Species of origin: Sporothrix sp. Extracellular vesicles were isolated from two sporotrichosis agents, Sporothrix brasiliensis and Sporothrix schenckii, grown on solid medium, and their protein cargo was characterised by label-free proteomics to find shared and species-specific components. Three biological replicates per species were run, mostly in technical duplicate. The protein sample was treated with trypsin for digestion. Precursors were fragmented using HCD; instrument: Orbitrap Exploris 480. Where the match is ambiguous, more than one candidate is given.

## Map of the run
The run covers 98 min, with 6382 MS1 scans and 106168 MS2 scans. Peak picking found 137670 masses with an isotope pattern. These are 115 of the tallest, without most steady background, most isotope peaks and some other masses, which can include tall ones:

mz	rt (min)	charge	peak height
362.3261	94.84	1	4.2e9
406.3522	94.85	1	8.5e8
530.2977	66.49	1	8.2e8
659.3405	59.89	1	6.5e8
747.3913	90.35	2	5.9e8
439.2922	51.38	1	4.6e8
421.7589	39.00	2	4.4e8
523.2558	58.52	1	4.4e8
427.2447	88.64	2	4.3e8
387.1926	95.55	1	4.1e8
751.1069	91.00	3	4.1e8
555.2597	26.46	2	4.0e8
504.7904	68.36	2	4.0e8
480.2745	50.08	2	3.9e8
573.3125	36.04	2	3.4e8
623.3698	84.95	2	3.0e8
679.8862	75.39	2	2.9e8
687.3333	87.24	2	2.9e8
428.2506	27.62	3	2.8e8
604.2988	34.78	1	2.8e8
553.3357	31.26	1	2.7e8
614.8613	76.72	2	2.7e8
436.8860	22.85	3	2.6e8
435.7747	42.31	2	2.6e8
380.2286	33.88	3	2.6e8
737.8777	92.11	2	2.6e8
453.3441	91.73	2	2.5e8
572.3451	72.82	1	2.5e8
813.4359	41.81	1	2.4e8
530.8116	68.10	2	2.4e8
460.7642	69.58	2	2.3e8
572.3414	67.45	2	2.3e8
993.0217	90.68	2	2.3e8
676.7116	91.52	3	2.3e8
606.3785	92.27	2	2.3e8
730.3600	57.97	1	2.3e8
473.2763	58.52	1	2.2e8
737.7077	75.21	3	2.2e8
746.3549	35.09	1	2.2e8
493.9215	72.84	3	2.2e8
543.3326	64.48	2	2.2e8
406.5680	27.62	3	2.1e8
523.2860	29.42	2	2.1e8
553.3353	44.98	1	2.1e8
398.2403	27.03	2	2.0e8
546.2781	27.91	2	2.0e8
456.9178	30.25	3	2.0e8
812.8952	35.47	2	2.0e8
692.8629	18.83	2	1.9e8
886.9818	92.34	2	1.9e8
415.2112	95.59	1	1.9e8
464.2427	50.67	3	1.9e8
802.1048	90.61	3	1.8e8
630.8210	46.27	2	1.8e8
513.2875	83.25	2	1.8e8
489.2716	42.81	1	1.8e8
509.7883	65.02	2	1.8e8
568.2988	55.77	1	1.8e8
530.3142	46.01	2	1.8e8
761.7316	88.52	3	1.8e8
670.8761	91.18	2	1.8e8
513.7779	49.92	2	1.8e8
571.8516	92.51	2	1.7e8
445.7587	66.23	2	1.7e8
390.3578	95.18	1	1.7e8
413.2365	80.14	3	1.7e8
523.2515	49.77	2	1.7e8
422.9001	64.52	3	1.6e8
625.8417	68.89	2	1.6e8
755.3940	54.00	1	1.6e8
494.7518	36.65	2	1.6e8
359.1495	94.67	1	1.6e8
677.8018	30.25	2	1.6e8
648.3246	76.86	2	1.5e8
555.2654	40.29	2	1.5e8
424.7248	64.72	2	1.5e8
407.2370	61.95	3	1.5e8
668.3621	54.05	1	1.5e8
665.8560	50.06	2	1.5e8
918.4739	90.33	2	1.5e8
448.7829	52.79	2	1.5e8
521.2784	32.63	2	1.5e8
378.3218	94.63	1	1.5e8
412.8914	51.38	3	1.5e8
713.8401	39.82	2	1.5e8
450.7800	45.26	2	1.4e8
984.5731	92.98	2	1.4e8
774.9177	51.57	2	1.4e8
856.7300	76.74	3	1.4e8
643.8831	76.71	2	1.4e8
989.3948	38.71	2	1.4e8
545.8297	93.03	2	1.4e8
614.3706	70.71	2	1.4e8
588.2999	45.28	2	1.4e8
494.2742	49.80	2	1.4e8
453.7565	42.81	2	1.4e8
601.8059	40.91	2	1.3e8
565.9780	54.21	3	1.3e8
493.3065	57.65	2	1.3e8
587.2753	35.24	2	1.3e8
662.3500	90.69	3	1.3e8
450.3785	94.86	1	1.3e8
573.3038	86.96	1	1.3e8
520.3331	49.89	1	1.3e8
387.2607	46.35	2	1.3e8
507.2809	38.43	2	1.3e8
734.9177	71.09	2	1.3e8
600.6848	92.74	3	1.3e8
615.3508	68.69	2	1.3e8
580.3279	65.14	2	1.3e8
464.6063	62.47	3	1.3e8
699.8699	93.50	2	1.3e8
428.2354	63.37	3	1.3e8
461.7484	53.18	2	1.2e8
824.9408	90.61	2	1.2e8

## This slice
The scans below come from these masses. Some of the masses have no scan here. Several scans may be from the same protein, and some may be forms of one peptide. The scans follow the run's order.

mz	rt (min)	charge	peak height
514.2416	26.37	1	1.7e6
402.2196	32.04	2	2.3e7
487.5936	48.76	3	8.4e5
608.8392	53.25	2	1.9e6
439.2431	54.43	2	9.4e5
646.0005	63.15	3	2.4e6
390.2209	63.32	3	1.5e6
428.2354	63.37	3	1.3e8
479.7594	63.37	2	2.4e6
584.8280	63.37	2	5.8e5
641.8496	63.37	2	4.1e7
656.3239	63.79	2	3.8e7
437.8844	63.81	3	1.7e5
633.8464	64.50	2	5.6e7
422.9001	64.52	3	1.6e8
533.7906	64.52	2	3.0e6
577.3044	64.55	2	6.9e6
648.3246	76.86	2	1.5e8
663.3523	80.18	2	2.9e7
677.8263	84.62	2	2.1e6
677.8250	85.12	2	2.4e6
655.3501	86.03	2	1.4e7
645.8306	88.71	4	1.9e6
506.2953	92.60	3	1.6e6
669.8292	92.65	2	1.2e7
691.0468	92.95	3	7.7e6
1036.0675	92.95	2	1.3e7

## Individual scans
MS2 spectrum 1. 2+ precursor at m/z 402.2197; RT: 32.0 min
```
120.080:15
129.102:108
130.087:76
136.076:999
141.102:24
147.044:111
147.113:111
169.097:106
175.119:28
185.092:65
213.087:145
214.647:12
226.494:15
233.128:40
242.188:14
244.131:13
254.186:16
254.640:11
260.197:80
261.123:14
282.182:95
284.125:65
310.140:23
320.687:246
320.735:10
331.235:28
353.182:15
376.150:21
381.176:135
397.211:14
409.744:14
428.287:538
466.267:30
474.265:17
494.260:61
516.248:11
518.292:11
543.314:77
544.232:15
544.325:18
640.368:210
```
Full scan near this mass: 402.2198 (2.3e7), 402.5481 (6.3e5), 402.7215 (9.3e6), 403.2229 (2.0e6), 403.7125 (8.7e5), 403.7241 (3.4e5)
Peak annotations: y1 147.11; y2 260.20; y3 331.24; y4 428.29; y4 2+ 214.65; y5 543.31; y6 640.37; y6 2+ 320.69; b2 261.12; b3 376.15; y1-H2O 129.10; y1-NH3 130.09; y2-H2O 242.19; a2 233.13; int PA-CO 141.10; int PA 169.10; int PD-CO 185.09; int PD 213.09; int PAI 282.18; int DPA 284.13; int PDP 310.14; int PDPA 381.18; int DPAI 397.21; int PDPAI 494.26; imm(Y) 136.08
First choice: YPDPAIK [0.99]
Protein: 40S ribosomal protein S4 (RPS4, A0ABP0C512, Sporothrix eucalyptigena)

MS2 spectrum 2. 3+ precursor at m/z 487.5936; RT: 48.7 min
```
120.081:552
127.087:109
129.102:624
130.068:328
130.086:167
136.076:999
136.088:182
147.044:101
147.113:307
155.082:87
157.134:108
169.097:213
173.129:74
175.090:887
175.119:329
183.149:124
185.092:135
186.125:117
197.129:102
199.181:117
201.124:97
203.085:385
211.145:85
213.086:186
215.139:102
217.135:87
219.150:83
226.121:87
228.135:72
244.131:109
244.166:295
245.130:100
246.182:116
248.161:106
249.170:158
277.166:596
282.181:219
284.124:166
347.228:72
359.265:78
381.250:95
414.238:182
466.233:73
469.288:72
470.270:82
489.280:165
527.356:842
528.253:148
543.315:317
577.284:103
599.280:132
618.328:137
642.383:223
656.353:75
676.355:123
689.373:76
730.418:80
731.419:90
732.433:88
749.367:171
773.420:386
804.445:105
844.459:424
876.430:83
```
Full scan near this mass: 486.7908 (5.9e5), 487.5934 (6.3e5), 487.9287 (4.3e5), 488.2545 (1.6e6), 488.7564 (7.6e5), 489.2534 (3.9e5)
Peak annotations: y1 147.11; y2 246.18; y3 347.23; y5 577.28; y6 676.36; y7 804.45; y10 2+ 543.32; y1-H2O 129.10; y1-NH3 130.09; imm(Y) 136.08
First choice: YPDPAIKVN[Deamidated]DTVK [0.95]
Protein: 40S ribosomal protein S4 (RPS4, A0ABP0C512, Sporothrix eucalyptigena)

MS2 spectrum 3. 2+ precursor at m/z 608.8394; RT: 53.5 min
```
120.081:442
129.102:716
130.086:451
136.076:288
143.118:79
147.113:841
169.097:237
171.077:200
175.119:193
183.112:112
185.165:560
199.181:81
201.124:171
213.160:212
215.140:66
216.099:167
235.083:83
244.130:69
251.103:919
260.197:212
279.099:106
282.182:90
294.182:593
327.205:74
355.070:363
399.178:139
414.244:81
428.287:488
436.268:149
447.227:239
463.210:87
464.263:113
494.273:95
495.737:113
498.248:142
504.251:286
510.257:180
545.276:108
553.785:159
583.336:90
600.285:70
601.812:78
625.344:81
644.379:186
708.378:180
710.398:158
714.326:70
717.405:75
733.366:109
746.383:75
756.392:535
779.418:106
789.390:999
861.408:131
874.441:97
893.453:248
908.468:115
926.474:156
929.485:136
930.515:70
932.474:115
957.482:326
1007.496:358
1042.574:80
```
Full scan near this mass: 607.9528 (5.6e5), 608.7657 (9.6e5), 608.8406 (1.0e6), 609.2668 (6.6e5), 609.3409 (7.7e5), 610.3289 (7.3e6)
Peak annotations: y1 147.11; y2 260.20; y4 428.29; b3 414.24; b6 789.39; b8 957.48; y1-H2O 129.10; y1-NH3 130.09; a8 929.49; int PAI 282.18; imm(Y) 136.08
First choice: [Carbamyl]-TIRYPDPAIK [0.30]
Protein: 40S ribosomal protein S4 (RPS4, A0ABP0C512, Sporothrix eucalyptigena), if the peptide is right

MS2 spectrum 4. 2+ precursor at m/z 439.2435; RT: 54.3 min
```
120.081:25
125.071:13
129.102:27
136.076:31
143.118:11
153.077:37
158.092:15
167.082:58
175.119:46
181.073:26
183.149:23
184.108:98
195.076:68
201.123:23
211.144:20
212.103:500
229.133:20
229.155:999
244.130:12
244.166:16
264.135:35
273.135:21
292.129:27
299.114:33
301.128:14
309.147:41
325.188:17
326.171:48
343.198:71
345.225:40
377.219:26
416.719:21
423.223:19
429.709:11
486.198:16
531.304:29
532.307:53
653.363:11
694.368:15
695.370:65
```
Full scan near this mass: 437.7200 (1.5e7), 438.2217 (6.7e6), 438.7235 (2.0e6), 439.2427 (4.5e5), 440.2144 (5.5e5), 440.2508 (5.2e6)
Peak annotations: -
First choice: no reliable match

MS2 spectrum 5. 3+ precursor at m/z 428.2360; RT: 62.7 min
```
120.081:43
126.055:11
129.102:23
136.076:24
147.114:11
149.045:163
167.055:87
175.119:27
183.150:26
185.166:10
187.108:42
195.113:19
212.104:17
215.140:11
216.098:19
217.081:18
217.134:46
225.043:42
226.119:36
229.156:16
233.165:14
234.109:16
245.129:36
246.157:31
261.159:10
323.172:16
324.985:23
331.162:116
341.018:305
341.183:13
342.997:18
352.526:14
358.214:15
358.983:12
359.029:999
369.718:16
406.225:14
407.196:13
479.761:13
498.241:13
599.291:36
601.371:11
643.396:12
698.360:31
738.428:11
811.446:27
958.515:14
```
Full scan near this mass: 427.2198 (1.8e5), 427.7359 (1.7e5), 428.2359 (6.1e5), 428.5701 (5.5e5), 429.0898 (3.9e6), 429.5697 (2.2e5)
Peak annotations: y1 175.12; y2 246.16; y4 498.24; y5 599.29; y6 698.36; y7 811.45; y7 2+ 406.23; y8 958.52; y8 2+ 479.76; y9 3+ 352.53; imm(F) 120.08
First choice: GGIPFLVTHDAR [0.90]
Protein: 40S ribosomal protein S4 (RPS4, A0ABP0C512, Sporothrix eucalyptigena)

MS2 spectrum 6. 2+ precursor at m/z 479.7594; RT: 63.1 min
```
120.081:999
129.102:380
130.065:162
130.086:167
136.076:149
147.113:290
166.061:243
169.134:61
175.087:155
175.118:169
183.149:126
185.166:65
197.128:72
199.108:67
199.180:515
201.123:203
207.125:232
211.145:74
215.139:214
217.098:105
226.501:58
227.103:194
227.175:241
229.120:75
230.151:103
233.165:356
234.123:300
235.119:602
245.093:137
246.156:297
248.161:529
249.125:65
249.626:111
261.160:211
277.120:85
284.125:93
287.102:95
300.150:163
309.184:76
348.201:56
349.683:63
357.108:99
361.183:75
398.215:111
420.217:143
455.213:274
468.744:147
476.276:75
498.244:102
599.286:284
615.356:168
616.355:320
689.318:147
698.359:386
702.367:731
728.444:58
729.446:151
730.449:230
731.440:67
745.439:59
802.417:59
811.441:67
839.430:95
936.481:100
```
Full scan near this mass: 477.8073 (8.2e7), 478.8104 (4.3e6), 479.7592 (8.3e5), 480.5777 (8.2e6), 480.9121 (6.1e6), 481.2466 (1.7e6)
Relative to scan 5, this peptide measures about 324.18 Da lighter. The two peak together, so the shorter may have broken off the longer in the ion source. Recurring here: that scan's y1, y2, y4, y5, y6 and y7.
Peak annotations: y1 175.12; y2 246.16; y3 361.18; y4 498.24; y4 2+ 249.63; y5 599.29; y5 2+ 300.15; y6 698.36; y6 2+ 349.68; y7 811.44; b2 261.16; a2 233.17; imm(F) 120.08
First choice: FLVTHDAR [0.99]
Protein: 40S ribosomal protein S4 (RPS4, A0ABP0C512, Sporothrix eucalyptigena)

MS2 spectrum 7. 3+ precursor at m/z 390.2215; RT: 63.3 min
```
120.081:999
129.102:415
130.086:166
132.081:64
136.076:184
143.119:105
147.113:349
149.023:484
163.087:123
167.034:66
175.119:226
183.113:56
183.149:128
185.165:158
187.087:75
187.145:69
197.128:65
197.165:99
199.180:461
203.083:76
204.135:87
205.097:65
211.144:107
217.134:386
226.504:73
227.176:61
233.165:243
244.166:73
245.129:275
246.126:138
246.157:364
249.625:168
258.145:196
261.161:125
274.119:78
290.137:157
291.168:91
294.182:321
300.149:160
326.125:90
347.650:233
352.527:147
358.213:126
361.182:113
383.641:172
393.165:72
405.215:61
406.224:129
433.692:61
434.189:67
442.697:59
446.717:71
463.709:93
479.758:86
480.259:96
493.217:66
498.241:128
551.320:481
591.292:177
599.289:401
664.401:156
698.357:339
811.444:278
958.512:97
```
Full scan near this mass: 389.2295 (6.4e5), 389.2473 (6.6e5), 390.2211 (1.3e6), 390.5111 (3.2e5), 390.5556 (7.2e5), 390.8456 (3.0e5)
Relative to scan 5, this peptide measures about 114.04 Da lighter. Recurring here: that scan's y4, y5, y6, y7, y7 2+, y8, y8 2+ and y9 3+.
Peak annotations: y1 175.12; y2 246.16; y3 361.18; y4 498.24; y4 2+ 249.63; y5 599.29; y5 2+ 300.15; y6 698.36; y7 811.44; y7 2+ 406.22; y8 958.51; y8 2+ 479.76; y9 3+ 352.53; b2 211.14; b3 358.21; a2 183.15; imm(F) 120.08; y8 2+ iso1 480.26
First choice: IPFLVTHDAR [0.99]
Protein: 40S ribosomal protein S4 (RPS4, A0ABP0C512, Sporothrix eucalyptigena)

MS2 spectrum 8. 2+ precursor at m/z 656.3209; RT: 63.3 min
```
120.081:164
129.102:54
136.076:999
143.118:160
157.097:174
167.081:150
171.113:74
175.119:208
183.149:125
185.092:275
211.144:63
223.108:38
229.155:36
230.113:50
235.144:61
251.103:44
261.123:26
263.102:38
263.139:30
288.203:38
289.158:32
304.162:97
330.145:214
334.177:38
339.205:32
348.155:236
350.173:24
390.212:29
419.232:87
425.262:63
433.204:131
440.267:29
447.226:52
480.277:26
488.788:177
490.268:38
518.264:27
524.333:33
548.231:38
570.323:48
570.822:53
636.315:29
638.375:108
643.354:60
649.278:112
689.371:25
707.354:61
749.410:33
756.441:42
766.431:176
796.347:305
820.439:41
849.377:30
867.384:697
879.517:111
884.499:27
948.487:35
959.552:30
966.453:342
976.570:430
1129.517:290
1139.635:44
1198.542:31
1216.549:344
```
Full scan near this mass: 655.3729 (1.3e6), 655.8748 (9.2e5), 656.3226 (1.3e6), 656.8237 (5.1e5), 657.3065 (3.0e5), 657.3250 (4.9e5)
Peak annotations: y1 175.12; y3 289.16; y4 390.21; y6 636.32; y7 707.35; y8 820.44; y10 948.49; b2 263.10; y7-CH4SO 643.35; y8-CH4SO 756.44; y10-CH4SO 884.50; imm(F) 120.08
First choice: FDTGALAM[Oxidation]VTGGR [0.90]
Protein: 40S ribosomal protein S4 (RPS4, A0ABP0C512, Sporothrix eucalyptigena)

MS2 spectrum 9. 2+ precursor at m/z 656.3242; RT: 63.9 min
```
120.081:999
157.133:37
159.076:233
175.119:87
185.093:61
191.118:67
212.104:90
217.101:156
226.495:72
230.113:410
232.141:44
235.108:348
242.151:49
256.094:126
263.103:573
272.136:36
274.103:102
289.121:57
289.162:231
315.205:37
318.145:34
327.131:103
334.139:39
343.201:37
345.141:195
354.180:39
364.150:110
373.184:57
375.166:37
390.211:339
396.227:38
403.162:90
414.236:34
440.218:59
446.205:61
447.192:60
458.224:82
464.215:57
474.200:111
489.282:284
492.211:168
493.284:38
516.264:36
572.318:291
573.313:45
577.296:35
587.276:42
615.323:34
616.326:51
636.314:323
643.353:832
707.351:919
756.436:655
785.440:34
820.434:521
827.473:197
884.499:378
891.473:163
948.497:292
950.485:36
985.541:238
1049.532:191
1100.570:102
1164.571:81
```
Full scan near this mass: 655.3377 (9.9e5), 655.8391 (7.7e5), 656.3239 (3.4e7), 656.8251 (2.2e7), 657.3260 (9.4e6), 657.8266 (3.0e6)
The same precursor as scan 8. Shared peaks include scan 8's b2, y1, y3, y4, y6, y7, y8 and y10.
Peak annotations: y1 175.12; y2 232.14; y3 289.16; y4 390.21; y5 489.28; y6 636.31; y7 707.35; y7 2+ 354.18; y8 820.43; y9 891.47; y10 948.50; y11 1049.53; y12 1164.57; b2 263.10; b3 364.15; b5 492.21; y3-NH3 272.14; y4-NH3 373.18; y6-CH4SO 572.32; y7-CH4SO 643.35; y8-CH4SO 756.44; y9-CH4SO 827.47; y10-CH4SO 884.50; y11-CH4SO 985.54; y11-H2O 2+ 516.26; y12-CH4SO 1100.57; b4-H2O 403.16; b5-H2O 474.20; a2 235.11; a5 464.22; int TG 159.08; int TGA-H2O 212.10; int TGA 230.11; int GAL 242.15; int DTG-H2O 256.09; int DTG 274.10; int TGAL 343.20; int DTGA 345.14; imm(F) 120.08
First choice: FDTGALAM[Oxidation]VTGGR [0.99]
Protein: 40S ribosomal protein S4 (RPS4, A0ABP0C512, Sporothrix eucalyptigena)

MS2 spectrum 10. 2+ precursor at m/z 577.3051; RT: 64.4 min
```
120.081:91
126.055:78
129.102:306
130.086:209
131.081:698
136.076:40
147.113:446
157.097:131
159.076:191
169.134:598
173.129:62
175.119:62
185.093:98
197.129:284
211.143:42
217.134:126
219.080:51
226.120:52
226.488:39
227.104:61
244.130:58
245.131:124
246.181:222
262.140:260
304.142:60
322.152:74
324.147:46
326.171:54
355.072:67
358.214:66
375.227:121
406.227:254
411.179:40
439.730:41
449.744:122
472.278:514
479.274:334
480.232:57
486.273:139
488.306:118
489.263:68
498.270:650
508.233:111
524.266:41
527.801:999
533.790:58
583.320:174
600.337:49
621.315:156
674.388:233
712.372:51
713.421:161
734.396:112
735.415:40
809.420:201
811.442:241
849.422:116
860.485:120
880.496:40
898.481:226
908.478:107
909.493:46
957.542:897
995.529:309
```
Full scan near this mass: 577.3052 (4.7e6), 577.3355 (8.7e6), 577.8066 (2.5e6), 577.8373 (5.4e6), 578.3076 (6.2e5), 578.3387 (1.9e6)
Peak annotations: y1 147.11; y2 262.14; y3 375.23; y4 488.31; y5 674.39; y6 811.44; y6 2+ 406.23; y7 898.48; y7 2+ 449.74; y8 995.53; y8 2+ 498.27; y9 2+ 533.79; b2 159.08; y1-H2O 129.10; y1-NH3 130.09; y2-H2O 244.13; y8-H2O 2+ 489.26; a2 131.08; int PSH-H2O 304.14; int PSH 322.15; int SHW 411.18; int PSHW 508.23; int SHWL 524.27; int PSHWL 621.32; int PSHWLL 734.40
First choice: SAPSHWLLDK [0.99]
Protein: 40S ribosomal protein S4 (RPS4, A0ABP0C512, Sporothrix eucalyptigena)

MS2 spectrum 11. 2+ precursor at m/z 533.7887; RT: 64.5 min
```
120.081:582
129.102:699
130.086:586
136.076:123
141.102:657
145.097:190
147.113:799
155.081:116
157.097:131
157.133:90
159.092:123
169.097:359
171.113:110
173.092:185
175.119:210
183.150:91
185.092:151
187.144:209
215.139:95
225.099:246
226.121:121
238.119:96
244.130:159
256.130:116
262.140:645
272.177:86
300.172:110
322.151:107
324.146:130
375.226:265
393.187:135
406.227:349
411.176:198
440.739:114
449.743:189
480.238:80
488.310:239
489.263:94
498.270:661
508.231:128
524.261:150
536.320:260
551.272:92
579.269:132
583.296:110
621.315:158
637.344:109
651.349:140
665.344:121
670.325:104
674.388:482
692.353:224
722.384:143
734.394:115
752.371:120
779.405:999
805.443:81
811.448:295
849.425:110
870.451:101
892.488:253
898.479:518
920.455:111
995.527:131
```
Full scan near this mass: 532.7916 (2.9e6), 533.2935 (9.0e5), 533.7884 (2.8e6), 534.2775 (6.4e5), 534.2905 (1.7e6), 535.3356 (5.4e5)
Relative to scan 10, the neutral mass is about 87.03 Da lighter. Shared peaks include scan 10's y4, y5, y6, y6 2+, y7, y7 2+, y8 and y8 2+.
Peak annotations: y1 147.11; y2 262.14; y3 375.23; y4 488.31; y5 674.39; y6 811.45; y6 2+ 406.23; y7 898.48; y7 2+ 449.74; y8 995.53; y8 2+ 498.27; b2 169.10; b3 256.13; b4 393.19; b5 579.27; b6 692.35; b7 805.44; b8 920.46; y1-H2O 129.10; y1-NH3 130.09; y2-H2O 244.13; y7-H2O 2+ 440.74; y8-H2O 2+ 489.26; b3-H2O 238.12; a2 141.10; a5 551.27; int PS-CO 157.10; int PS 185.09; int SH 225.10; int WL-CO 272.18; int WL 300.17; int PSH 322.15; int HW 324.15; int SHW 411.18; int PSHW 508.23; int SHWL 524.26; int PSHWL 621.32; int PSHWLL 734.39; imm(W) 159.09
First choice: APSHWLLDK [0.99]
Protein: 40S ribosomal protein S4 (RPS4, A0ABP0C512, Sporothrix eucalyptigena)

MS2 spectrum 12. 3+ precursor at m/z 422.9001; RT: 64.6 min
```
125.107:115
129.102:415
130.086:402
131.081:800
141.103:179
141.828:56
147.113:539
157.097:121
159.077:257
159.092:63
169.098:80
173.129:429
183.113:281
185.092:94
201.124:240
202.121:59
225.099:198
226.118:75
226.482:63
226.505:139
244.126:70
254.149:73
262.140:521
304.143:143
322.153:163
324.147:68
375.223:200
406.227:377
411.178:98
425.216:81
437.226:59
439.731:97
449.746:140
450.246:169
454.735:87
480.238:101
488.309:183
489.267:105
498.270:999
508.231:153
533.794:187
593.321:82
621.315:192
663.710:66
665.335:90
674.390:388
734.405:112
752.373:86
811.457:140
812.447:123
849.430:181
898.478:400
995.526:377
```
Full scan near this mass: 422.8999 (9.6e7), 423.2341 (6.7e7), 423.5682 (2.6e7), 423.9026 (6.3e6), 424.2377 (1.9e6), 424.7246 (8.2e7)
Against scan 10, this peptide measures about 113.08 Da heavier. Recurring here: scan 10's y5, y6, y6 2+, y7, y7 2+, y8, y8 2+ and y9 2+.
Peak annotations: y1 147.11; y2 262.14; y3 375.22; y4 488.31; y5 674.39; y6 811.46; y6 2+ 406.23; y7 898.48; y7 2+ 449.75; y8 995.53; y8 2+ 498.27; y9 2+ 533.79; b2 201.12; y1-H2O 129.10; y1-NH3 130.09; y2-H2O 244.13; y8-H2O 2+ 489.27; b2-H2O 183.11; b3-H2O 254.15; a2 173.13; int SA-CO 131.08; int AP-CO 141.10; int PS-CO 157.10; int SA 159.08; int AP 169.10; int PS 185.09; int SH 225.10; int PSH-H2O 304.14; int PSH 322.15; int HW 324.15; int SHW 411.18; int PSHW 508.23; int PSHWL 621.32; int PSHWLL 734.41; imm(W) 159.09
First choice: LSAPSHWLLDK [0.99]
Protein: 40S ribosomal protein S4 (RPS4, A0ABP0C512, Sporothrix eucalyptigena)

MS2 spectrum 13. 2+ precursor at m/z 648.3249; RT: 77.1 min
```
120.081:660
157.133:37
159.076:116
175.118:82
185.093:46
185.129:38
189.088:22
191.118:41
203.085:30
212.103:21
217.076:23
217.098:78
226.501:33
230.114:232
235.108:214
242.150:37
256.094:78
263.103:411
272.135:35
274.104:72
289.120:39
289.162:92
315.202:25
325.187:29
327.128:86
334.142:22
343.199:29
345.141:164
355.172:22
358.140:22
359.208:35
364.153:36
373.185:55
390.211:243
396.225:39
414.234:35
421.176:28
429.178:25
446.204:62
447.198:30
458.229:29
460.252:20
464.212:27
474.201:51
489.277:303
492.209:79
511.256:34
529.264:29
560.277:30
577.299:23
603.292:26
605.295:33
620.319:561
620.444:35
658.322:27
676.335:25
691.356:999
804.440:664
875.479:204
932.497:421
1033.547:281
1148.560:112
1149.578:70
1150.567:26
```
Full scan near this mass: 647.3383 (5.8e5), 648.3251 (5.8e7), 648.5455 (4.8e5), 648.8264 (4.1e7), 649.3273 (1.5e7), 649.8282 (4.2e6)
Against scan 8, this peptide measures about 15.99 Da lighter. The peaks in common include scan 8's b2, y1, y3 and y4. Shifted by that mass: scan 8's y6 to 620.32, y7 to 691.36, y8 to 804.44, y10 to 932.50.
Peak annotations: y1 175.12; y3 289.16; y4 390.21; y5 489.28; y6 620.32; y7 691.36; y8 804.44; y9 875.48; y10 932.50; y11 1033.55; y12 1148.56; b2 263.10; b3 364.15; b4 421.18; b5 492.21; b6 605.30; b7 676.34; y3-NH3 272.14; y4-NH3 373.19; y6-NH3 603.29; b5-H2O 474.20; b7-H2O 658.32; a2 235.11; a5 464.21; a6 577.30; int AL-CO 157.13; int TG 159.08; int AL 185.13; int AM 203.09; int TGA-H2O 212.10; int TGA 230.11; int GAL 242.15; int DTG-H2O 256.09; int DTG 274.10; int TGAL 343.20; int DTGA 345.14; imm(F) 120.08
First choice: FDTGALAMVTGGR [0.99]
Protein: 40S ribosomal protein S4 (RPS4, A0ABP0C512, Sporothrix eucalyptigena)

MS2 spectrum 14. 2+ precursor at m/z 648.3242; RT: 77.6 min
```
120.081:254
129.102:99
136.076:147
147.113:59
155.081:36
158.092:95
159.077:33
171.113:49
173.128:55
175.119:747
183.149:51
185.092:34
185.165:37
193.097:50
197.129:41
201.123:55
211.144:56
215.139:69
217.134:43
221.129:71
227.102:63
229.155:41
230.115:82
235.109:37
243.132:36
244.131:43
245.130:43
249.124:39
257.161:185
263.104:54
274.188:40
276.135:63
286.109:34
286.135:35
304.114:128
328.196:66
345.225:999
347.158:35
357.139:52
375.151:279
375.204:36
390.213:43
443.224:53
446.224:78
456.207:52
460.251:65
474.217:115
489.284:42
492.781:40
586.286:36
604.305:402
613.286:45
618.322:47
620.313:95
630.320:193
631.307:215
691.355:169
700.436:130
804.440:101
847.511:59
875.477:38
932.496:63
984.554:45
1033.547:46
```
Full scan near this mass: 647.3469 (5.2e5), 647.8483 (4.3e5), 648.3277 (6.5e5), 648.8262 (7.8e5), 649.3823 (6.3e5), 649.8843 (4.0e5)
The same precursor as scan 13. Shared peaks include scan 13's y4, y5, y6, y7, y8, y9, y10 and y11.
Peak annotations: y1 175.12; y4 390.21; y5 489.28; y6 620.31; y7 691.36; y8 804.44; y9 875.48; y10 932.50; y11 1033.55; b2 263.10; y1-NH3 158.09; a2 235.11; int TGA 230.12; imm(F) 120.08
First choice: FDTGALAMVTGGR [0.99]
Protein: 40S ribosomal protein S4 (RPS4, A0ABP0C512, Sporothrix eucalyptigena)

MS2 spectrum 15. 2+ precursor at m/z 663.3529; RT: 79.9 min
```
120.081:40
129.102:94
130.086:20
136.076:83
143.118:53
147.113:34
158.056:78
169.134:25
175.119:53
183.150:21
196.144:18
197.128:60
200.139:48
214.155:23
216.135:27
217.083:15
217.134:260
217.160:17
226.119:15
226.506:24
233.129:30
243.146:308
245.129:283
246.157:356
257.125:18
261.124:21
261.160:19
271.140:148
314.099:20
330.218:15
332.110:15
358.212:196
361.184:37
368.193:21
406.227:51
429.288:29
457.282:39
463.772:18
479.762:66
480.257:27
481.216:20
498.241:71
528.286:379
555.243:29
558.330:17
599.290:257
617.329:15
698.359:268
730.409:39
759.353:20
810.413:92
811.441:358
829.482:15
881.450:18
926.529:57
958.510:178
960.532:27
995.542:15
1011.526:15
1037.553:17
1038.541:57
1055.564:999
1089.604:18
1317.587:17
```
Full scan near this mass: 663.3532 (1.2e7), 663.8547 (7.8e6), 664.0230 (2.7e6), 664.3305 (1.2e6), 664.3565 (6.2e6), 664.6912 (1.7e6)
Against scan 5, the neutral mass is about 43.01 Da heavier. Shared peaks include scan 5's y2, y4, y5, y6, y7, y7 2+, y8 and y8 2+.
Peak annotations: y1 175.12; y2 246.16; y3 361.18; y4 498.24; y5 599.29; y6 698.36; y7 811.44; y7 2+ 406.23; y8 958.51; y8 2+ 479.76; y9 1055.56; y9 2+ 528.29; b2 158.06; b3 271.14; b4 368.19; y4-NH3 481.22; y9-H2O 1037.55; y9-NH3 1038.54; a3 243.15; int PF-CO 217.13; int PF 245.13; int FL 261.16; int IPF 358.21; int PFLV 457.28; int PFLVT 558.33; imm(F) 120.08
First choice: [Carbamyl]-GGIPFLVTHDAR [0.85]
Protein: 40S ribosomal protein S4 (RPS4, A0ABP0C512, Sporothrix eucalyptigena)

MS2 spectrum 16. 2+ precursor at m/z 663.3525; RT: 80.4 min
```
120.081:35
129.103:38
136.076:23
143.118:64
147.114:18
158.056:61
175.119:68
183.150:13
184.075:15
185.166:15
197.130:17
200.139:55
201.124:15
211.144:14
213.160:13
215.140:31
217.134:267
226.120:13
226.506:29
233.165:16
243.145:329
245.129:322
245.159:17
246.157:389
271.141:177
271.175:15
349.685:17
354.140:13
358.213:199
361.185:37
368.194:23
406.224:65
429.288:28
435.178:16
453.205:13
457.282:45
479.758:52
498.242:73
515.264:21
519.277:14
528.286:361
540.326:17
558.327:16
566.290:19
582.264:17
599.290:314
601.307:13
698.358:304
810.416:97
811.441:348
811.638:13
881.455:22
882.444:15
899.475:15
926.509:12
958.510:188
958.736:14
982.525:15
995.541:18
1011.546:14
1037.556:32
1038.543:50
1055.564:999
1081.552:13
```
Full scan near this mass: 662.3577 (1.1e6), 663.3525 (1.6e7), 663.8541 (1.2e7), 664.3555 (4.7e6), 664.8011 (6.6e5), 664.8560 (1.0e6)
Same precursor as scan 15. Recurring here: that scan's y5, y6, y7, y7 2+, y8, y8 2+, y9 and y9 2+.
Peak annotations: y1 175.12; y2 246.16; y3 361.19; y4 498.24; y5 599.29; y6 698.36; y6 2+ 349.69; y7 811.44; y7 2+ 406.22; y8 958.51; y8 2+ 479.76; y9 1055.56; y9 2+ 528.29; b2 158.06; b3 271.14; b4 368.19; b5 515.26; y5-NH3 582.26; y9-H2O 1037.56; y9-NH3 1038.54; y9-H2O 2+ 519.28; a3 243.15; int IP-CO 183.15; int LV-CO 185.17; int VT 201.12; int IP 211.14; int LV 213.16; int PF-CO 217.13; int PF 245.13; int THD 354.14; int IPF 358.21; int PFLV 457.28; int PFLVT 558.33; imm(F) 120.08
First choice: [Carbamyl]-GGIPFLVTHDAR [0.85]
Protein: 40S ribosomal protein S4 (RPS4, A0ABP0C512, Sporothrix eucalyptigena)

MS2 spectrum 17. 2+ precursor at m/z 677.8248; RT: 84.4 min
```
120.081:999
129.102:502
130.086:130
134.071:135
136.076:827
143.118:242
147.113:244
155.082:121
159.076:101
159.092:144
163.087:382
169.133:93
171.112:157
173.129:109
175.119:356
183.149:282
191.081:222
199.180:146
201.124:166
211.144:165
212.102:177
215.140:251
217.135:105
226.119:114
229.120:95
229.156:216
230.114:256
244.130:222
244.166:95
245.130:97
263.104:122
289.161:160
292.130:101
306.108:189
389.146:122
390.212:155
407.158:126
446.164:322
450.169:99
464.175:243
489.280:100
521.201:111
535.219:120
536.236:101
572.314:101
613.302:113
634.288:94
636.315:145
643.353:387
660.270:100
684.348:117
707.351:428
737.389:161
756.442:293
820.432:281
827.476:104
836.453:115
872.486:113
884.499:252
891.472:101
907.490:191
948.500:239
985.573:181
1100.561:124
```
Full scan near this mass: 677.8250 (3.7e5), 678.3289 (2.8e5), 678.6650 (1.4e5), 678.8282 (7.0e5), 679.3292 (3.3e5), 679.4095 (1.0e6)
Relative to scan 9, the neutral mass is about 43.00 Da heavier. Recurring here: that scan's y3, y4, y5, y6, y7, y8, y9 and y10. Shifted by that mass: scan 9's b2 to 306.11, b3 to 407.16, b5 to 535.22.
Peak annotations: y1 175.12; y3 289.16; y4 390.21; y5 489.28; y6 636.32; y7 707.35; y8 820.43; y9 891.47; y10 948.50; b1 191.08; b2 306.11; b3 407.16; b4 464.18; b5 535.22; y6-CH4SO 572.31; y7-CH4SO 643.35; y8-CH4SO 756.44; y9-CH4SO 827.48; y10-CH4SO 884.50; b3-H2O 389.15; b4-H2O 446.16; a1 163.09; int TGA-H2O 212.10; int TGA 230.11; imm(F) 120.08
First choice: [Carbamyl]-FDTGALAM[Oxidation]VTGGR [0.90]
Protein: 40S ribosomal protein S4 (RPS4, A0ABP0C512, Sporothrix eucalyptigena)

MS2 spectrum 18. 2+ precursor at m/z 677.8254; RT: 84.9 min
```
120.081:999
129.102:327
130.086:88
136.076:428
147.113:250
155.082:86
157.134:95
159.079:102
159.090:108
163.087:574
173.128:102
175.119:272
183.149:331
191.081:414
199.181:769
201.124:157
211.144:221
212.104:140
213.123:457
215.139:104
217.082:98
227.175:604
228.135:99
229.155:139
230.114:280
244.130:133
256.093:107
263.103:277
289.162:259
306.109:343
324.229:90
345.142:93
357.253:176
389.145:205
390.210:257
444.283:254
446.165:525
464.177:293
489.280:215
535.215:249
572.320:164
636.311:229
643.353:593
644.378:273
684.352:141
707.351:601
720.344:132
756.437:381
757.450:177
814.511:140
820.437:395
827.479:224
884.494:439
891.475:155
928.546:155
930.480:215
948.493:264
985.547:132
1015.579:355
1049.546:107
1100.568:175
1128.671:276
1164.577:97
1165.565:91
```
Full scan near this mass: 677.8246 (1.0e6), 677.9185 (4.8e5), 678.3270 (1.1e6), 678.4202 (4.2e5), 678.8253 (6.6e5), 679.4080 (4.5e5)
The same precursor as scan 17. Recurring here: that scan's y3, y4, y5, y6, y7, y8, y9 and y10.
Peak annotations: y1 175.12; y3 289.16; y4 390.21; y5 489.28; y6 636.31; y7 707.35; y8 820.44; y9 891.48; y10 948.49; y11 1049.55; y12 1164.58; b1 191.08; b2 306.11; b4 464.18; b5 535.22; y6-CH4SO 572.32; y7-CH4SO 643.35; y8-CH4SO 756.44; y9-CH4SO 827.48; y10-CH4SO 884.49; y10-H2O 930.48; y11-CH4SO 985.55; y12-CH4SO 1100.57; b3-H2O 389.15; b4-H2O 446.17; a1 163.09; int VT-CO 173.13; int VT 201.12; int TGA-H2O 212.10; int DT 217.08; int TGA 230.11; int DTGA 345.14; imm(F) 120.08
First choice: [Carbamyl]-FDTGALAM[Oxidation]VTGGR [0.90]
Protein: 40S ribosomal protein S4 (RPS4, A0ABP0C512, Sporothrix eucalyptigena)

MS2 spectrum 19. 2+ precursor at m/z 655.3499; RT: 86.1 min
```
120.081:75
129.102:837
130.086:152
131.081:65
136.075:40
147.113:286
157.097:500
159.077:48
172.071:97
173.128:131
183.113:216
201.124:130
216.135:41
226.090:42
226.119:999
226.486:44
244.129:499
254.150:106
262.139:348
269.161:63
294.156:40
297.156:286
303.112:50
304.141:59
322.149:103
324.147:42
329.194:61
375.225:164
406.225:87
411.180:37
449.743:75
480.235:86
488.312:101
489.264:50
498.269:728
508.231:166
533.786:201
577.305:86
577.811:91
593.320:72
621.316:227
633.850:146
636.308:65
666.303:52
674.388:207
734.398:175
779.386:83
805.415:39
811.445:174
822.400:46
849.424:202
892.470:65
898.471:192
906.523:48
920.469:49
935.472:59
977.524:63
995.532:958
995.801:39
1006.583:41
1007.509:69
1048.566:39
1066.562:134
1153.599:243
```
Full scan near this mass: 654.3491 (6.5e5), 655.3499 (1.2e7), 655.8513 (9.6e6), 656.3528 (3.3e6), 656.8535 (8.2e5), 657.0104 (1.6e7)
Against scan 12, this peptide measures about 43.01 Da heavier. Recurring here: that scan's y5, y6, y6 2+, y7, y7 2+, y8, y8 2+ and y9 2+. Shifted by that mass: scan 12's b2 to 244.13.
Peak annotations: y1 147.11; y2 262.14; y3 375.23; y4 488.31; y5 674.39; y6 811.45; y6 2+ 406.23; y7 898.47; y7 2+ 449.74; y8 995.53; y8 2+ 498.27; y9 1066.56; y9 2+ 533.79; y10 1153.60; y10 2+ 577.31; b1 157.10; b2 244.13; b6 636.31; b8 935.47; b9 1048.57; y1-NH3 130.09; y8-H2O 977.52; y8-H2O 2+ 489.26; b2-H2O 226.12; b3-H2O 297.16; a1 129.10; a2 216.14; int SA-CO 131.08; int SA 159.08; int PSH-H2O 304.14; int PSH 322.15; int HW 324.15; int SHW 411.18; int PSHW 508.23; int PSHWL 621.32; int PSHWLL 734.40; y10 2+ iso1 577.81
First choice: [Carbamyl]-LSAPSHWLLDK [0.85]
Protein: 40S ribosomal protein S4 (RPS4, A0ABP0C512, Sporothrix eucalyptigena)

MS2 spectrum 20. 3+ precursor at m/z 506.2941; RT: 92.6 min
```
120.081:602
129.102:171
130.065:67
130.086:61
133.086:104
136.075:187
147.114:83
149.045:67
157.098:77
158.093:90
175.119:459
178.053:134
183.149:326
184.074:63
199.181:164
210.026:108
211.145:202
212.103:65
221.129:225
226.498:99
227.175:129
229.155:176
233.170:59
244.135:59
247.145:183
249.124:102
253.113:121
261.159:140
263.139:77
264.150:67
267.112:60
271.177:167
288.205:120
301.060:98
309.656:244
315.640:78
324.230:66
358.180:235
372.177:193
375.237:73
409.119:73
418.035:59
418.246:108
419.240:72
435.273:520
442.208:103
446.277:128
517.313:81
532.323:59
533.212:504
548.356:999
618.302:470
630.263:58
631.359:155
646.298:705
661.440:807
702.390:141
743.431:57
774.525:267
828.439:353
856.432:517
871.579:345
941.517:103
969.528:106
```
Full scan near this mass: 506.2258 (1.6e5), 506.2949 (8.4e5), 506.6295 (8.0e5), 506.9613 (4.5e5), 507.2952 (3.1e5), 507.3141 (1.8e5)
Peak annotations: y1 175.12; y2 288.21; y3 435.27; y4 548.36; y5 661.44; y6 774.53; y7 871.58; b4 533.21; b4 2+ 267.11; b5 646.30; b6 2+ 372.18; b7 856.43; b8 969.53; y1-NH3 158.09; y2-NH3 271.18; y3-NH3 418.25; a5 618.30; a7 828.44; int LP-CO 183.15; int LI-CO 199.18; int LP 211.15; int LI 227.18; int IF 261.16; int LPL 324.23; imm(F) 120.08
First choice: SREC[Carbamidomethyl]LPLIIFLR [0.99]
Protein: 40S ribosomal protein S4 (RPS4, A0ABP0C512, Sporothrix eucalyptigena)

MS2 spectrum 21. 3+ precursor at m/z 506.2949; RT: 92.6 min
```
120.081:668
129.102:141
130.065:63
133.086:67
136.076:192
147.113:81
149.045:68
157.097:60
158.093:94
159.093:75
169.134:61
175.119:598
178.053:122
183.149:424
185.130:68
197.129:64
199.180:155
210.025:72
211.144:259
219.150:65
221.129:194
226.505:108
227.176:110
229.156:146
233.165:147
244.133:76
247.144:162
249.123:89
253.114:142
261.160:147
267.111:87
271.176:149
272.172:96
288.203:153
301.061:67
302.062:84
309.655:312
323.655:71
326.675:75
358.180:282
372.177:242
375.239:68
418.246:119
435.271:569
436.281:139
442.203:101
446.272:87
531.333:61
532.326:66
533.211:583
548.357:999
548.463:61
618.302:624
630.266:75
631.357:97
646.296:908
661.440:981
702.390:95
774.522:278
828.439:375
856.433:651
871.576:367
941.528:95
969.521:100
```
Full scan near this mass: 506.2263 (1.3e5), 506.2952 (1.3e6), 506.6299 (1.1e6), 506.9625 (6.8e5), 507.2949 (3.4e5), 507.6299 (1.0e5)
The same precursor as scan 20 and at about the same time. Recurring here: that scan's b8, y1, y2, y3, y4, y5, y6 and y7.
Peak annotations: y1 175.12; y2 288.20; y3 435.27; y4 548.36; y5 661.44; y6 774.52; y7 871.58; b4 533.21; b4 2+ 267.11; b5 646.30; b5 2+ 323.66; b6 2+ 372.18; b7 856.43; b8 969.52; y1-NH3 158.09; y2-NH3 271.18; y3-NH3 418.25; y4-NH3 531.33; a5 618.30; a7 828.44; a8 941.53; int LP-CO 183.15; int LI-CO 199.18; int LP 211.14; int LI 227.18; int IF-CO 233.17; int IF 261.16; imm(F) 120.08
First choice: SREC[Carbamidomethyl]LPLIIFLR [0.99]
Protein: 40S ribosomal protein S4 (RPS4, A0ABP0C512, Sporothrix eucalyptigena)

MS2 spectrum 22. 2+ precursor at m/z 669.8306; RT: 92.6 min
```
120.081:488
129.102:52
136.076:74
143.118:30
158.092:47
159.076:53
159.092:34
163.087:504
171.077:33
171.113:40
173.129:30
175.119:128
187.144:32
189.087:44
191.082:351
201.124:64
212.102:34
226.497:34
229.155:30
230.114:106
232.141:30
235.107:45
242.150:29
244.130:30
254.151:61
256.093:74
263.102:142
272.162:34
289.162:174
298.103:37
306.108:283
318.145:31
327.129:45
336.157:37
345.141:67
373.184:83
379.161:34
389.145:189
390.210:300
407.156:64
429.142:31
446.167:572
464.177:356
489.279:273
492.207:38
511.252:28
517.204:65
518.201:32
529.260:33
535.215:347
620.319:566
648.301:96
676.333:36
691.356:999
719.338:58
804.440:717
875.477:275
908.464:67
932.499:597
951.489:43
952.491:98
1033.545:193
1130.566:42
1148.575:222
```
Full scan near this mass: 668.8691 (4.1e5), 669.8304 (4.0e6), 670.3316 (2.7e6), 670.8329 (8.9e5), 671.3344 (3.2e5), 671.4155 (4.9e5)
Against scan 17, the neutral mass is about 15.99 Da lighter. Shared peaks include that scan's b2, b3, b4, b5, y1, y3, y4 and y5. Shifted by that mass: scan 17's y6 to 620.32, y7 to 691.36, y8 to 804.44, y9 to 875.48, y10 to 932.50.
Peak annotations: y1 175.12; y2 232.14; y3 289.16; y4 390.21; y5 489.28; y6 620.32; y7 691.36; y8 804.44; y9 875.48; y10 932.50; y11 1033.55; y12 1148.58; b1 191.08; b2 306.11; b3 407.16; b4 464.18; b5 535.22; b6 648.30; b7 719.34; y1-NH3 158.09; y4-NH3 373.18; y12-H2O 1130.57; b3-H2O 389.15; b4-H2O 446.17; b5-H2O 517.20; a1 163.09; a3 379.16; int TG 159.08; int VT-CO 173.13; int VT 201.12; int TGA-H2O 212.10; int TGA 230.11; int GAL 242.15; int DTGA 345.14; imm(F) 120.08
First choice: [Carbamyl]-FDTGALAMVTGGR [0.90]
Protein: 40S ribosomal protein S4 (RPS4, A0ABP0C512, Sporothrix eucalyptigena)

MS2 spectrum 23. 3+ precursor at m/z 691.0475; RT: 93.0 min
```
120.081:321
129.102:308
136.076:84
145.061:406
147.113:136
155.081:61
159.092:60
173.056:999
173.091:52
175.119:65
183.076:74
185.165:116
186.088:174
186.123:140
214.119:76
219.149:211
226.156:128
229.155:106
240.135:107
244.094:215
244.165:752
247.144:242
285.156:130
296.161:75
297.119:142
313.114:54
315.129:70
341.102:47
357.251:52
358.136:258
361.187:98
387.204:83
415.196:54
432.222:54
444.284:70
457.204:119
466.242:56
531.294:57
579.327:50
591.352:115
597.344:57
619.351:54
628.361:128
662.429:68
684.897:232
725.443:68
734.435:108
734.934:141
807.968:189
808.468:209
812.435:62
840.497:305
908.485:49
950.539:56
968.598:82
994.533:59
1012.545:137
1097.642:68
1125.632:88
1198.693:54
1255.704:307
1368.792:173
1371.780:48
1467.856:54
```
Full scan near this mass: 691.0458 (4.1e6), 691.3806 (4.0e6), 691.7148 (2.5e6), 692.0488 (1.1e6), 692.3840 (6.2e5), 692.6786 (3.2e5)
Peak annotations: y1 147.11; y2 244.17; y3 357.25; y4 444.28; y7 840.50; y8 968.60; y9 1097.64; y1-H2O 129.10; y2-H2O 226.16; y6-H2O 725.44; b3-H2O 313.11; int GQE-H2O 297.12; int GQE 315.13; int NVF 361.19; int WIS 387.20; int PWISL 597.34; imm(F) 120.08; imm(W) 159.09
First choice: ESNVFVIGQEKPWISLPK [0.90]
Protein: a variant or close relative of 40S ribosomal protein S4 (RPS4, A0ABP0C512, Sporothrix eucalyptigena)

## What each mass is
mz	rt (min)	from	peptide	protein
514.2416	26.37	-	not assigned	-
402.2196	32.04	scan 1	YPDPAIK	RPS4
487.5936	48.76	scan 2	YPDPAIKVN[Deamidated]DTVK	RPS4
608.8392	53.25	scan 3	[Carbamyl]-TIRYPDPAIK (only a guess)	RPS4, if the peptide is right
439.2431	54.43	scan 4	not assigned	-
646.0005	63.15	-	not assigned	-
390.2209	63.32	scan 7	IPFLVTHDAR	RPS4
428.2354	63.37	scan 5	GGIPFLVTHDAR	RPS4
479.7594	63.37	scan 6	FLVTHDAR	RPS4
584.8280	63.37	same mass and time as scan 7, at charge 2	IPFLVTHDAR	RPS4
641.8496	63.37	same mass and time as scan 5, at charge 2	GGIPFLVTHDAR	RPS4
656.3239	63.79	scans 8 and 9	FDTGALAM[Oxidation]VTGGR	RPS4
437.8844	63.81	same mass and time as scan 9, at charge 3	FDTGALAM[Oxidation]VTGGR	RPS4
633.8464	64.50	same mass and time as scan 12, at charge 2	LSAPSHWLLDK	RPS4
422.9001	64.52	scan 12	LSAPSHWLLDK	RPS4
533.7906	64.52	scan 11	APSHWLLDK	RPS4
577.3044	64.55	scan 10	SAPSHWLLDK	RPS4
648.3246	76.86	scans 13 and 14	FDTGALAMVTGGR	RPS4
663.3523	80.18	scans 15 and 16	[Carbamyl]-GGIPFLVTHDAR	RPS4
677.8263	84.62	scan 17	[Carbamyl]-FDTGALAM[Oxidation]VTGGR	RPS4
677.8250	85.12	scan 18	[Carbamyl]-FDTGALAM[Oxidation]VTGGR	RPS4
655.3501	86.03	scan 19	[Carbamyl]-LSAPSHWLLDK	RPS4
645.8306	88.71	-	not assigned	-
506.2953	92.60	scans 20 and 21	SREC[Carbamidomethyl]LPLIIFLR	RPS4
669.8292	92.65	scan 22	[Carbamyl]-FDTGALAMVTGGR	RPS4
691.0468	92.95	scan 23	ESNVFVIGQEKPWISLPK	a variant or close relative of RPS4
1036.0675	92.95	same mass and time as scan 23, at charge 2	ESNVFVIGQEKPWISLPK	a variant or close relative of RPS4

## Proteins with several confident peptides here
- Scans 1, 2, 5, 6, 7, 8, 9, 10, 11, 12, 13, 14, 15, 16, 17, 18, 19, 20, 21, 22 and 23: 11 peptides of 40S ribosomal protein S4 (RPS4, A0ABP0C512, Sporothrix eucalyptigena) or of its close relatives. Scan 3 may belong here too.